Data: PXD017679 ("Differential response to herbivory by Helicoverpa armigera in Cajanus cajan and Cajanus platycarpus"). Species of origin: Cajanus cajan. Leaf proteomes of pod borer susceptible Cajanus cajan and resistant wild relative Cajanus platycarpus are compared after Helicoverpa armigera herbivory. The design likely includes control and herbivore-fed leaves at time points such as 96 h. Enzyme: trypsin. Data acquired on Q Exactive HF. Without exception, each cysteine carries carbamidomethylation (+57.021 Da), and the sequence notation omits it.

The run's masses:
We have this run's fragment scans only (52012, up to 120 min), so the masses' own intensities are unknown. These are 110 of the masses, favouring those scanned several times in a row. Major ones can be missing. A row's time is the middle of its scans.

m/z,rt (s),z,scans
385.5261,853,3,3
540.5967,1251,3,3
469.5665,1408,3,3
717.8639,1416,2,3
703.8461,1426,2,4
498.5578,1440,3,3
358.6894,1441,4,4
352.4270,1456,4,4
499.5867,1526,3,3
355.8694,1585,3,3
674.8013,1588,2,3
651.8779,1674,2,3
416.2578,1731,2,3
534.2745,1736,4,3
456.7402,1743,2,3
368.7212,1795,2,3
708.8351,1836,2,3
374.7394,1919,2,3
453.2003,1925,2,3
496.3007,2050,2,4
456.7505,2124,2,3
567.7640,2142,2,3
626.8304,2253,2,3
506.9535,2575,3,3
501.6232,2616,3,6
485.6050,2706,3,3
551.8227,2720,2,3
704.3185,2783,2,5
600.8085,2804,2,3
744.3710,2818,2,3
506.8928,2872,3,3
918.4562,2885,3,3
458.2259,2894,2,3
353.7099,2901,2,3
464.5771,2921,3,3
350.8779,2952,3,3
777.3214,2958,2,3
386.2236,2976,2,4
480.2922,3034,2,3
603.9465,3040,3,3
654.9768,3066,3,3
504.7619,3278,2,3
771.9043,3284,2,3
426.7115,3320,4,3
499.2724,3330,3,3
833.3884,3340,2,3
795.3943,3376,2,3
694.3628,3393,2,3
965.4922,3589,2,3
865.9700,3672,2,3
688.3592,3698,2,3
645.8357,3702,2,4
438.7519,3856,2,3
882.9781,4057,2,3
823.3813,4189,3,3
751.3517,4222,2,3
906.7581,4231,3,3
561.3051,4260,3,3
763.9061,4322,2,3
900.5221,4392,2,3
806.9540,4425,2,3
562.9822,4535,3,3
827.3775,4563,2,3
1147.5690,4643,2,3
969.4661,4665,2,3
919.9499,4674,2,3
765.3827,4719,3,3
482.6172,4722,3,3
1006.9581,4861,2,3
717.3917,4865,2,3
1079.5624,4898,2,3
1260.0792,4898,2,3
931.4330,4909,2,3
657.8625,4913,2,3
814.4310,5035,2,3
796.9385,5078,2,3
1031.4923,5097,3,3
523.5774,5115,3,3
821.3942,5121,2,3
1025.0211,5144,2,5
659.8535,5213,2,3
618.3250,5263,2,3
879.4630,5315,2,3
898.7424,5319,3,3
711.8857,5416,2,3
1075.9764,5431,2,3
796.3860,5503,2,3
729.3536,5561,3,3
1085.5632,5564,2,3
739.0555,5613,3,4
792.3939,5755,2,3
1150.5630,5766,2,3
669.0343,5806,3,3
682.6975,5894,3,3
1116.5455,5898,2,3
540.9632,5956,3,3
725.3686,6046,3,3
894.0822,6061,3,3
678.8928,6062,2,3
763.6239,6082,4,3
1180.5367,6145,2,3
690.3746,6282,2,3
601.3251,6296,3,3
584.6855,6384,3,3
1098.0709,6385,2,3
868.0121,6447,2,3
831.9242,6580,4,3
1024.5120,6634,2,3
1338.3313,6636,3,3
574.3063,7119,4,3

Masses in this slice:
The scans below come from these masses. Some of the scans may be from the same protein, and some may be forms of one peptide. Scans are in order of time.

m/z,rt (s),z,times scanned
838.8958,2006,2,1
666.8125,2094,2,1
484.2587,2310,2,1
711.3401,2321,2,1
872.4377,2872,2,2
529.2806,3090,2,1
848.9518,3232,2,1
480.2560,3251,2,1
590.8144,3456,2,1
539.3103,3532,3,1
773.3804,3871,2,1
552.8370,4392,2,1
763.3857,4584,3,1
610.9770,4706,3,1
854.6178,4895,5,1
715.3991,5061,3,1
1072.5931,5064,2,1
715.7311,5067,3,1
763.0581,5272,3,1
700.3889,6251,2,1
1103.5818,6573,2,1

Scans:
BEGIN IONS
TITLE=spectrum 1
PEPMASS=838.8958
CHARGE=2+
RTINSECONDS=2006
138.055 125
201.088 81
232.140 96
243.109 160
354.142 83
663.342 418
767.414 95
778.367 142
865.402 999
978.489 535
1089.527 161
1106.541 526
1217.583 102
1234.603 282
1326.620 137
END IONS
Assignments:
b2	201.088
y2	232.140
internal-NQ	243.109
y7	663.342
y8	778.367
y9	865.402
y10	978.489
y11-NH3	1089.527
y11	1106.541
y12-NH3	1217.583
y12	1234.603
Leading candidate: AENQQQISDSSGSIGR
Confidence: 0.99
Other contenders: none found
Source protein: Exocyst complex component 5 (KK1_034914, A0A151RM29)

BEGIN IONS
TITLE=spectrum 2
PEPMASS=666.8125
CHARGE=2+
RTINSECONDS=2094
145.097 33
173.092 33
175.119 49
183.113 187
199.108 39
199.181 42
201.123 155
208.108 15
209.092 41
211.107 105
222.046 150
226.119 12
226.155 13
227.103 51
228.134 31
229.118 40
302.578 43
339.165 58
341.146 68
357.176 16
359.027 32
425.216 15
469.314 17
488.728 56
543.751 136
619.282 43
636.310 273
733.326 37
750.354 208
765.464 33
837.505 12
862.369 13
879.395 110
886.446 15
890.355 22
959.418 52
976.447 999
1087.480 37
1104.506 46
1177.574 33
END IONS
Assignments:
y1	175.119
internal-PE-CO	199.108
a2	201.123
internal-PE-H2O	209.092
b2-H2O	211.107
internal-QP	226.119
internal-PE	227.103
internal-VQ	228.134
b2	229.118
b3-H2O	339.165
internal-PEN	341.146
b3	357.176
y3	425.216
y8++	488.728
y9-H2O++	543.751
y5-NH3	619.282
y5	636.310
y6-NH3	733.326
y6	750.354
y7-NH3	862.369
y7	879.395
y8-NH3	959.418
y8	976.447
y9-NH3	1087.480
y9	1104.506
Leading candidate: EVQPENPNSYR
Confidence: 0.99
Other contenders: none found
Source protein: Large ribosomal subunit protein bL27c (KK1_002750, A0A151SP34)

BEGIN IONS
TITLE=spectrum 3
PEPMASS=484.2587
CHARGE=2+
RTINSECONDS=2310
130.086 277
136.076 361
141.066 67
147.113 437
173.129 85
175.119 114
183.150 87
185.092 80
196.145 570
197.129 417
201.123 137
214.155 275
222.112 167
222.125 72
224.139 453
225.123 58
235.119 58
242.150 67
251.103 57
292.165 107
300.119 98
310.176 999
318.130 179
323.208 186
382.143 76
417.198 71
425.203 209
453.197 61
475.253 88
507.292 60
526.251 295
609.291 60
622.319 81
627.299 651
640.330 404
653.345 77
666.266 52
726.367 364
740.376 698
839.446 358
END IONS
Assignments:
y1-NH3	130.086
imm Y	136.076
y1	147.113
internal-VT-CO	173.129
internal-VT	201.123
a2	214.155
b2-H2O	224.139
b2-NH3	225.123
b2	242.150
y2-H2O	292.165
internal-TTD-H2O	300.119
y2	310.176
internal-TTD	318.130
b3-H2O	323.208
internal-VTTD	417.198
y3	425.203
precursor-H2O++	475.253
y4	526.251
y5-H2O	609.291
y5	627.299
b6-H2O	640.330
y6	726.367
y7	839.446
Leading candidate: QLVTTDYK
Confidence: 0.99
Other contenders: none found
Source protein: Serpin-ZX (KK1_019150, A0A151TBW6)

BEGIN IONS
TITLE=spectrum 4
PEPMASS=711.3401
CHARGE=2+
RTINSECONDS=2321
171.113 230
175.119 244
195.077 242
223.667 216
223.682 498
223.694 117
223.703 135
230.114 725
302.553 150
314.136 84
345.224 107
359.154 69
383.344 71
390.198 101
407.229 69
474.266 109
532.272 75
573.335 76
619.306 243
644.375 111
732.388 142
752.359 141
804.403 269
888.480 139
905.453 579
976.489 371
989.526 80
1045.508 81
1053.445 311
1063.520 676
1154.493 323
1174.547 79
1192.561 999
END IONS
Assignments: -
Leading candidate: no confident match

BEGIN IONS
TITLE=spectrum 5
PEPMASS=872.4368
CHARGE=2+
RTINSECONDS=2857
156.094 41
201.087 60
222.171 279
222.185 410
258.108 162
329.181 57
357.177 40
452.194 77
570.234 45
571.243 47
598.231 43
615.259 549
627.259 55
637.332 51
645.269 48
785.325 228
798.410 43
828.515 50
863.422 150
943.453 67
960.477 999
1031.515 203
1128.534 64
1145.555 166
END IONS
Assignments: -
Leading candidate: unknown

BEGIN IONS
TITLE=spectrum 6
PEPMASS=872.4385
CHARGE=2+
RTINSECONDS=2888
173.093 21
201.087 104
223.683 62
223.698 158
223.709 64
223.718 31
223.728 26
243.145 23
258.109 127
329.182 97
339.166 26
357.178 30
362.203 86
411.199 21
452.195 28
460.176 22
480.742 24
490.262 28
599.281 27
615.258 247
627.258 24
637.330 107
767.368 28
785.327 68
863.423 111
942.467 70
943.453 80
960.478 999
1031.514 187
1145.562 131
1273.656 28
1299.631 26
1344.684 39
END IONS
Assignments: -
Leading candidate: unknown

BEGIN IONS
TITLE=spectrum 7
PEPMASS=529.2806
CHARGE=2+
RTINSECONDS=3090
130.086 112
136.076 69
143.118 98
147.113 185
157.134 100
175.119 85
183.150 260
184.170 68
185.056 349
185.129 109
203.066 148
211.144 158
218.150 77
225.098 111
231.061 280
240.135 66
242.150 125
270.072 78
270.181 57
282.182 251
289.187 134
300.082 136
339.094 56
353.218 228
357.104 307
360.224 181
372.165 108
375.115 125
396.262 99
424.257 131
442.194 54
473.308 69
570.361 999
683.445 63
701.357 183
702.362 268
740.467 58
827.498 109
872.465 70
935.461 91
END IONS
Assignments:
y1-NH3	130.086
y1	147.113
internal-LA-CO	157.134
internal-IP-CO	183.150
internal-LA	185.129
a2	203.066
internal-IP	211.144
y2	218.150
b2	231.061
internal-PLA	282.182
y3	289.187
b3-H2O	300.082
internal-PLAA	353.218
b4-H2O	357.104
y4	360.224
b4	375.115
internal-PLAAA	424.257
y5	473.308
y6	570.361
y7	683.445
y8	740.467
y9	827.498
Leading candidate: DDSGIPLAAAK
Confidence: 0.99
Other contenders: none found
Source protein: Cytochrome P450 97B2 (KK1_035641, A0A151RK46)

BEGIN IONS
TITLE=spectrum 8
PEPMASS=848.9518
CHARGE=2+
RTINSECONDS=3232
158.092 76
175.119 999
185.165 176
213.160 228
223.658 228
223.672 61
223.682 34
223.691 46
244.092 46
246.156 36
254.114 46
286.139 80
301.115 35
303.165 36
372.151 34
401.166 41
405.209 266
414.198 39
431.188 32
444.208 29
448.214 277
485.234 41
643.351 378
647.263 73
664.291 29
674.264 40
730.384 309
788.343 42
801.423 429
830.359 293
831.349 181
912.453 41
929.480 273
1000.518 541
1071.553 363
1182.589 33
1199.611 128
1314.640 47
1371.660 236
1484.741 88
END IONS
Assignments:
y1-NH3	158.092
y1	175.119
a2	185.165
b2	213.160
internal-DQ	244.092
y2	246.156
internal-LGD	286.139
internal-GDQ	301.115
internal-GDQA	372.151
internal-LGDQ	414.198
y6	643.351
y7	730.384
y8	801.423
y9-NH3	912.453
y9	929.480
y10	1000.518
y11	1071.553
y12-NH3	1182.589
y12	1199.611
y13	1314.640
y14	1371.660
y15	1484.741
Leading candidate: LVLGDQAAQASPSNVAR
Confidence: 0.99
Other contenders: none found
Source protein: Exocyst complex component 5 (KK1_034914, A0A151RM29)

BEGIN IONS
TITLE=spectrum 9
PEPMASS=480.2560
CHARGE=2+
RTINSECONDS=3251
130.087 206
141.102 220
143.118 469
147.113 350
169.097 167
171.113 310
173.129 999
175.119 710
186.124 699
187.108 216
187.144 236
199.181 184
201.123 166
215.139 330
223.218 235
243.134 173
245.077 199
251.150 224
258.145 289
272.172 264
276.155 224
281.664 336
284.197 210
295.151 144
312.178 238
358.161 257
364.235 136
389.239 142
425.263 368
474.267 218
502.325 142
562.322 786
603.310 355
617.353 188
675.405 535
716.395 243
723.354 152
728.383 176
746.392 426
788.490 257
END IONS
Assignments:
y1-NH3	130.087
y1	147.113
a2	186.124
y2-H2O	258.145
y2	276.155
internal-EDL	358.161
y3	389.239
y4	502.325
y5	617.353
y6-H2O	728.383
y6	746.392
Leading candidate: NVEDLIEK
Confidence: 0.99
Other contenders: none found
Source protein: Cytochrome P450 97B2 (KK1_035641, A0A151RK46)

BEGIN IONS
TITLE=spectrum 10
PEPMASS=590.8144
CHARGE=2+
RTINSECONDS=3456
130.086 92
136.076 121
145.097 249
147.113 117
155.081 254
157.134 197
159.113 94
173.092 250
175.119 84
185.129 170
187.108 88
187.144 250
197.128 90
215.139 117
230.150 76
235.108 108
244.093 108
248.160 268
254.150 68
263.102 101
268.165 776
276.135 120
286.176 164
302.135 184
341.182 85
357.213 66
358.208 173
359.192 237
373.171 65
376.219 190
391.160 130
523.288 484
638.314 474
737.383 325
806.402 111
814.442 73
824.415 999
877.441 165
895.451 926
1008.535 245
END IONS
Assignments:
y1-NH3	130.086
a2	145.097
y1	147.113
b2-H2O	155.081
internal-LA-CO	157.134
internal-SV-CO	159.113
b2	173.092
internal-LA	185.129
internal-SV	187.108
internal-TL-CO	187.144
internal-TL-H2O	197.128
internal-TL	215.139
y2-H2O	230.150
internal-DF-CO	235.108
y2	248.160
internal-DF	263.102
b3-H2O	268.165
internal-FQ	276.135
b3	286.176
internal-SVD	302.135
b4	357.213
y3-H2O	358.208
y3-NH3	359.192
internal-ASVD	373.171
y3	376.219
internal-DFQ	391.160
y4	523.288
y5	638.314
y6	737.383
y7-H2O	806.402
y7	824.415
y8-H2O	877.441
y8	895.451
y9	1008.535
Leading candidate: ATLASVDFQTK
Confidence: 0.99
Other contenders: none found
Source protein: Serpin-ZX (KK1_019150, A0A151TBW6)

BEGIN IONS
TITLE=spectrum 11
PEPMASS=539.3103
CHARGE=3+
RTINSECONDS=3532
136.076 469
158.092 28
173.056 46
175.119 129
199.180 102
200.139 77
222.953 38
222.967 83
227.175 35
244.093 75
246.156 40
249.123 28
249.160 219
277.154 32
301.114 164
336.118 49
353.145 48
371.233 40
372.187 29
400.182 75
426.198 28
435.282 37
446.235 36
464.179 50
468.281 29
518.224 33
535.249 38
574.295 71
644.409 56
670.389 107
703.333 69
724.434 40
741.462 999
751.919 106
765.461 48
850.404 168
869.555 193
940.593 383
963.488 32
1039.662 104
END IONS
Assignments:
imm Y	136.076
y1-NH3	158.092
internal-GD	173.056
y1	175.119
internal-AK	200.139
internal-DQ	244.093
a2	249.160
b2	277.154
internal-GDQ	301.114
internal-YGD	336.118
y7++	371.233
internal-GDQV	400.182
y8++	435.282
internal-YGDQ	464.179
internal-PGSII	468.281
y6	644.409
y13++	670.389
y7-NH3	724.434
y7	741.462
y14++	751.919
y8	869.555
y9	940.593
y10	1039.662
Leading candidate: IYGDQVAKPGSIIVR
Confidence: 0.99
Other contenders: none found
Source protein: Large ribosomal subunit protein bL27c (KK1_002750, A0A151SP34)
Probably mixed in: LLFEQAEAR [z=2] - b2 227.175, y2 246.156, y4 446.235, y5 574.295, y6 703.333, y7 850.404, y8 963.488

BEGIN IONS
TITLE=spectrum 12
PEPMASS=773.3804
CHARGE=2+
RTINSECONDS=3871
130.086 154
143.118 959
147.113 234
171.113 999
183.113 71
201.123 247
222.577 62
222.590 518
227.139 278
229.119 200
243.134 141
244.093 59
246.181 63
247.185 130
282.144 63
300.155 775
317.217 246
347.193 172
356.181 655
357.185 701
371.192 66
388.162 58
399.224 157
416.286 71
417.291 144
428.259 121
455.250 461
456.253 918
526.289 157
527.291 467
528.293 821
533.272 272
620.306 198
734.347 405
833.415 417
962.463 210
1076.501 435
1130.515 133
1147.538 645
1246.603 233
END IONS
Assignments:
y1-NH3	130.086
a2	143.118
y1	147.113
b2	171.113
internal-VE-CO	201.123
internal-VE	229.119
internal-NE	244.093
b3-H2O	282.144
b3	300.155
y3	347.193
internal-NSW	388.162
b4	399.224
y4	533.272
y5	620.306
y6	734.347
y7	833.415
y8	962.463
y9	1076.501
y10-NH3	1130.515
y10	1147.538
y11	1246.603
Leading candidate: AVEVANEVNSWAEK
Confidence: 0.99
Other contenders: none found
Source protein: Serpin-ZX (KK1_019150, A0A151TBW6)

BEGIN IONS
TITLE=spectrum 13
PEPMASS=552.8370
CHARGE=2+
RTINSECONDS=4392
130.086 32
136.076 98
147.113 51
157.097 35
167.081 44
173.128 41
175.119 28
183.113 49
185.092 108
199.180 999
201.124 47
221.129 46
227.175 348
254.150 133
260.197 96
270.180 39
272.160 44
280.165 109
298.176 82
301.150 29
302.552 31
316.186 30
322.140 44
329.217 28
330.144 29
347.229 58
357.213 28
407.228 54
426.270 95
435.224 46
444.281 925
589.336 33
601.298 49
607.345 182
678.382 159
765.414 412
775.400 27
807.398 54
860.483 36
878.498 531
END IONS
Assignments:
y1-NH3	130.086
imm Y	136.076
y1	147.113
internal-PS-CO	157.097
internal-PS-H2O	167.081
internal-LS-CO	173.128
internal-LS-H2O	183.113
internal-PS	185.092
a2	199.180
internal-LS	201.124
b2	227.175
internal-LSA-H2O	254.150
y2	260.197
internal-LSA	272.160
internal-PSI-H2O	280.165
internal-PSI	298.176
internal-SAY	322.140
y3-H2O	329.217
y3	347.229
y4-H2O	426.270
internal-LSAY	435.224
y4	444.281
y5-H2O	589.336
y5	607.345
y6	678.382
y7	765.414
y8-H2O	860.483
y8	878.498
Leading candidate: LILSAYPSIK
Confidence: 0.99
Other contenders: none found
Source protein: Isoliquiritigenin 2'-O-methyltransferase (KK1_038030, A0A151RDN5)

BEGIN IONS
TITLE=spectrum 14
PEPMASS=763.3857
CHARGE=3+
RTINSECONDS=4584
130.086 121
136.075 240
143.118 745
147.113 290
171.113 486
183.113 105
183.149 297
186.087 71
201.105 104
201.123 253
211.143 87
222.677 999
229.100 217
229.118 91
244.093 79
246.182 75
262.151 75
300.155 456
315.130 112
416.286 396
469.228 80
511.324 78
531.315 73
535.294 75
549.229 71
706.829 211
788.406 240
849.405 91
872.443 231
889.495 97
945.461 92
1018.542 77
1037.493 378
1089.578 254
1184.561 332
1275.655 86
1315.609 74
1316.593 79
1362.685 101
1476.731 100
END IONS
Against scan 12, the neutral mass is about 742.39 Da heavier. Recurring here: scan 12's b2, b3 and y1. Moved by the same mass: scan 12's y3 to 1089.578 (y10 here), y4 to 1275.655 (y11 here), y5 to 1362.685 (y12 here), y6 to 1476.731 (y13 here).
Assignments:
y1-NH3	130.086
a2	143.118
y1	147.113
b2	171.113
internal-AN	186.087
internal-VE-CO	201.123
internal-VE	229.118
internal-NE	244.093
y2	246.182
b3	300.155
internal-ANE	315.130
y4	416.286
y5	531.315
y14++	788.406
y8	889.495
y17++	945.461
y9	1018.542
y10	1089.578
y11	1275.655
y12	1362.685
y13	1476.731
Leading candidate: AVEVANEVNSWAEKETN(+0.98)GLVK
Confidence: 0.99
Other contenders: none found
Source protein: Serpin-ZX (KK1_019150, A0A151TBW6)

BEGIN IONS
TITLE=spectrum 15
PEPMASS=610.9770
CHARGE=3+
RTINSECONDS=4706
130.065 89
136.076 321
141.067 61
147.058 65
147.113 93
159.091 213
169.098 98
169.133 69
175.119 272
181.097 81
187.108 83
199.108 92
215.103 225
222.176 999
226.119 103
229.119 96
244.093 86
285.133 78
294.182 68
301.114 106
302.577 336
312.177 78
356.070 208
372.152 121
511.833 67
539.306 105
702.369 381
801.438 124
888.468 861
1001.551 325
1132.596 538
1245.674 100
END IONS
Assignments:
imm Y	136.076
y1	175.119
a2	187.108
b2	215.103
internal-DI	229.119
internal-QD	244.093
internal-GQD	301.114
y2	312.177
internal-N(+0.98)AGQ	372.152
y4	539.306
y5	702.369
y6	801.438
y7	888.468
y8	1001.551
y9	1132.596
y10	1245.674
Leading candidate: VN(+0.98)AGQDIMISVYNIHR
Confidence: 0.90
Other contenders: none found
Source protein: Cytochrome P450 97B2 (KK1_035641, A0A151RK46)

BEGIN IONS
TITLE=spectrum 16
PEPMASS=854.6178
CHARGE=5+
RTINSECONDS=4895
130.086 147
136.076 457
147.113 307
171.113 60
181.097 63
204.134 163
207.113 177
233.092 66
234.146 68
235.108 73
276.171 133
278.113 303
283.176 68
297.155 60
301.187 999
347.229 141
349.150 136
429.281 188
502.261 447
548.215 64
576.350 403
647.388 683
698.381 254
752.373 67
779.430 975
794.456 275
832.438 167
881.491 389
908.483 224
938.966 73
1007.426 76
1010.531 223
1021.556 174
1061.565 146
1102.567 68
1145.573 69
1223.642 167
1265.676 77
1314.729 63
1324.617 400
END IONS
Assignments: -
Leading candidate: no reliable match

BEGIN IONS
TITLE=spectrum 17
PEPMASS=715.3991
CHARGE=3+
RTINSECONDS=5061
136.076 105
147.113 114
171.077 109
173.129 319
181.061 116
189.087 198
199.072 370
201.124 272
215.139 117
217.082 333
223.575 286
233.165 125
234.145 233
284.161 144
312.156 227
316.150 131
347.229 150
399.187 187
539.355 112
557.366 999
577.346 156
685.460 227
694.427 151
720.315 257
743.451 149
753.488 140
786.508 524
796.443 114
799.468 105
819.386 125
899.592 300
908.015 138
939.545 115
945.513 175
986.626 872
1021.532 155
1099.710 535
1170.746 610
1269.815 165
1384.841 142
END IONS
Assignments:
y1	147.113
internal-SI-CO	173.129
a2	189.087
b2-H2O	199.072
internal-SI	201.124
internal-IT	215.139
b2	217.082
y2	234.145
b3-H2O	312.156
internal-TDV	316.150
y3	347.229
b4-H2O	399.187
y5-H2O	539.355
y5	557.366
y6	685.460
y14++	743.451
y7	786.508
y8	899.592
y17++	908.015
y9	986.626
y10	1099.710
y11	1170.746
y12	1269.815
y13	1384.841
Leading candidate: ESISNQTDVALSITKPLLSK
Confidence: 0.99
Other contenders: none found
Source protein: Serpin-ZX (KK1_019150, A0A151TBW6)

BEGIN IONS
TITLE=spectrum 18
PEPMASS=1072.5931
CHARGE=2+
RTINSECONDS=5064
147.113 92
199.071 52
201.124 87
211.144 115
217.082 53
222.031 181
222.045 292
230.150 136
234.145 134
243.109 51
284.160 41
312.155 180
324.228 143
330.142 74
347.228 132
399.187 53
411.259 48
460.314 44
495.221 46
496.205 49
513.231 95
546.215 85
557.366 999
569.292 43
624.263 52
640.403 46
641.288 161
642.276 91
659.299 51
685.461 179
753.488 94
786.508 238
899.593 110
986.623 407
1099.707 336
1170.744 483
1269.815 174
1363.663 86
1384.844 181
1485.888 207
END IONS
Same neutral mass as scan 17, in a different charge state and at about the same time. The peaks in common include that scan's y6, y7, y8, y9, y10, y11, y12 and y13.
Assignments:
y1	147.113
b2-H2O	199.071
internal-SI	201.124
internal-PL	211.144
b2	217.082
internal-TK	230.150
y2	234.145
internal-NQ	243.109
b3-H2O	312.155
internal-PLL	324.228
internal-SNQ	330.142
y3	347.228
b4-H2O	399.187
internal-PLLS	411.259
y4	460.314
b5-H2O	513.231
y5	557.366
b6-H2O	641.288
b6-NH3	642.276
b6	659.299
y6	685.461
y7	786.508
y8	899.593
y9	986.623
y10	1099.707
y11	1170.744
y12	1269.815
y13	1384.844
y14	1485.888
Leading candidate: ESISNQTDVALSITKPLLSK
Confidence: 0.99
Other contenders: none found
Source protein: Serpin-ZX (KK1_019150, A0A151TBW6)

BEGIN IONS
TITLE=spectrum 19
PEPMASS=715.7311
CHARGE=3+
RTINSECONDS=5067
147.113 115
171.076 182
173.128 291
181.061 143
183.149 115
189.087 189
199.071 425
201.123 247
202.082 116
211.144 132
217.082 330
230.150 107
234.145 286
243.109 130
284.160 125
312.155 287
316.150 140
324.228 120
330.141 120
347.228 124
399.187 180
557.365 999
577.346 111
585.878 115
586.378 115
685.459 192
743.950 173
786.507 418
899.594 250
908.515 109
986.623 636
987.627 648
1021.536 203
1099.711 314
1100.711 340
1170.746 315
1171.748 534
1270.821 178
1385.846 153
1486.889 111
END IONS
Assignments:
y1	147.113
internal-SI-CO	173.128
internal-PL-CO	183.149
a2	189.087
b2-H2O	199.071
internal-SI	201.123
internal-SN	202.082
internal-PL	211.144
b2	217.082
internal-TK	230.150
y2	234.145
internal-NQ	243.109
b3-H2O	312.155
internal-TDV	316.150
internal-PLL	324.228
internal-SNQ	330.141
y3	347.228
b4-H2O	399.187
y5	557.365
y11++	585.878
y11++ M+1	586.378
y6	685.459
y7	786.507
y8	899.594
y9	986.623
y9 M+1	987.627
y10	1099.711
y10 M+1	1100.711
y11	1170.746
y11 M+1	1171.748
Leading candidate: ESISNQTDVALSITKPLLSK as its M+1 isotope
Confidence: 0.85
Other contenders: ESISN(+0.98)QTDVALSITKPLLSK, 0.10
The extra dalton could be deamidation or an isotope peak.
Source protein: Serpin-ZX (KK1_019150, A0A151TBW6)

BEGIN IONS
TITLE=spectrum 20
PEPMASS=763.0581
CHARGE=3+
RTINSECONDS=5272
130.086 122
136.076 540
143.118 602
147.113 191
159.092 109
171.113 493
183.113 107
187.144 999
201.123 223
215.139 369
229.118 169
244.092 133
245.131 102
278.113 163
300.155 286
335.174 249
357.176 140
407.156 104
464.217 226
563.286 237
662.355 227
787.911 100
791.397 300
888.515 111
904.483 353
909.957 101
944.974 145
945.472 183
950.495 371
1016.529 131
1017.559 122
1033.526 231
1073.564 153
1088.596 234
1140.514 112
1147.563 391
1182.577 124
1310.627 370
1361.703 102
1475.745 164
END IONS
Relative to scan 14, the neutral mass is about 0.98 Da lighter. Shared peaks include scan 14's b2, b3 and y1. Moved by the same mass: that scan's y8 to 888.515, y9 to 1017.559, y10 to 1088.596, y12 to 1361.703, y13 to 1475.745.
Assignments:
y1-NH3	130.086
a2	143.118
y1	147.113
imm W	159.092
b2	171.113
b3	300.155
y14++	787.911
y8	888.515
y17++	944.974
y17++ M+1	945.472
y9	1017.559
y10	1088.596
y12	1361.703
y13	1475.745
Leading candidate: AVEVANEVNSWAEKETNGLVK
Confidence: 0.99
Other contenders: none found
Source protein: Serpin-ZX (KK1_019150, A0A151TBW6)

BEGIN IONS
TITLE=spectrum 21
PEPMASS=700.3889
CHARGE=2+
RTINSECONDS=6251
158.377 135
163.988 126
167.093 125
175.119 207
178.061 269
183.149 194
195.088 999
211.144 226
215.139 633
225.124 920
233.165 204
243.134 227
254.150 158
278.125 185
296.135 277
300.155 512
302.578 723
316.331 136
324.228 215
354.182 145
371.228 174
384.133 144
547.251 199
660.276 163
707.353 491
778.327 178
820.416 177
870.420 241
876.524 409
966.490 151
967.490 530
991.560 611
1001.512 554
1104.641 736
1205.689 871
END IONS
Assignments:
a2	167.093
y1	175.119
b2	195.088
b3-H2O	278.125
b3	296.135
y7	876.524
y8	991.560
y9	1104.641
y10	1205.689
Leading candidate: GHTLDQLLSFLR
Confidence: 0.90
Other contenders: none found
Source protein: Serpin-ZX (KK1_019150, A0A151TBW6)

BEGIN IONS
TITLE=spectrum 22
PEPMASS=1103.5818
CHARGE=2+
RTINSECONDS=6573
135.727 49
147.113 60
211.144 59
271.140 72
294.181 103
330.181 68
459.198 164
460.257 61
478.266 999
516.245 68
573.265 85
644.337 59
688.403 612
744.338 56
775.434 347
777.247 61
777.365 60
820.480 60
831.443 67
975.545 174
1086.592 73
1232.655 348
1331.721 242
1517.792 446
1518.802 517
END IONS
Assignments:
y1	147.113
internal-PL	211.144
internal-NGV	271.140
y2	294.181
b3-H2O	330.181
y4-H2O	460.257
y4	478.266
b5-NH3	516.245
b6-NH3	573.265
y6	688.403
y7	775.434
y9	975.545
y10-NH3	1086.592
y11	1232.655
y12	1331.721
y13	1517.792
y13 M+1	1518.802
Leading candidate: LSFANGVWVEQSLSPLPSFK
Confidence: 0.90
Other contenders: none found
Source protein: Serpin-ZX (KK1_019150, A0A151TBW6)

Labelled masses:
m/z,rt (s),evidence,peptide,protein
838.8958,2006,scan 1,AENQQQISDSSGSIGR,Exocyst complex component 5 (A0A151RM29)
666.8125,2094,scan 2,EVQPENPNSYR,Large ribosomal subunit protein bL27c (A0A151SP34)
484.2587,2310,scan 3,QLVTTDYK,Serpin-ZX (A0A151TBW6)
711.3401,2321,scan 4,unknown,-
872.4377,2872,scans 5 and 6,unknown,-
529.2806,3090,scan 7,DDSGIPLAAAK,Cytochrome P450 97B2 (A0A151RK46)
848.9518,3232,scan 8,LVLGDQAAQASPSNVAR,Exocyst complex component 5 (A0A151RM29)
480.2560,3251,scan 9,NVEDLIEK,Cytochrome P450 97B2 (A0A151RK46)
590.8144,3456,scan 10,ATLASVDFQTK,Serpin-ZX (A0A151TBW6)
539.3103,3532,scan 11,IYGDQVAKPGSIIVR,Large ribosomal subunit protein bL27c (A0A151SP34)
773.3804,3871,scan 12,AVEVANEVNSWAEK,Serpin-ZX (A0A151TBW6)
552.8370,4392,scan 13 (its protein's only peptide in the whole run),LILSAYPSIK,Isoliquiritigenin 2'-O-methyltransferase (A0A151RDN5) (rests on one peptide)
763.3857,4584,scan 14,AVEVANEVNSWAEKETN(+0.98)GLVK,Serpin-ZX (A0A151TBW6)
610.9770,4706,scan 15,VN(+0.98)AGQDIMISVYNIHR,Cytochrome P450 97B2 (A0A151RK46)
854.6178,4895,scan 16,unknown,-
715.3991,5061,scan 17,ESISNQTDVALSITKPLLSK,Serpin-ZX (A0A151TBW6)
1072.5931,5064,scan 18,ESISNQTDVALSITKPLLSK,Serpin-ZX (A0A151TBW6)
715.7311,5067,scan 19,ESISNQTDVALSITKPLLSK as its M+1 isotope,Serpin-ZX (A0A151TBW6)
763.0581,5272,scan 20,AVEVANEVNSWAEKETNGLVK,Serpin-ZX (A0A151TBW6)
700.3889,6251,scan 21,GHTLDQLLSFLR,Serpin-ZX (A0A151TBW6)
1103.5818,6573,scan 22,LSFANGVWVEQSLSPLPSFK,Serpin-ZX (A0A151TBW6)

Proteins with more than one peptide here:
- Scans 1 and 8: 2 peptides of Exocyst complex component 5 (KK1_034914, A0A151RM29). These scans cover residues 323-339 and 473-488 of its 831 residues.
- Scans 2 and 11: 2 peptides of Large ribosomal subunit protein bL27c (KK1_002750, A0A151SP34). These scans cover residues 83-97 and 143-153 of its 195 residues.
- Scans 3, 10, 12, 14, 17, 18, 19, 20, 21 and 22: 7 peptides of Serpin-ZX (KK1_019150, A0A151TBW6). These scans cover residues 5-24, 51-62 and 92-151 of its 316 residues.
- Scans 7, 9 and 15: 3 peptides of Cytochrome P450 97B2 (KK1_035641, A0A151RK46). These scans cover residues 68-78, 276-283 and 417-432 of its 531 residues.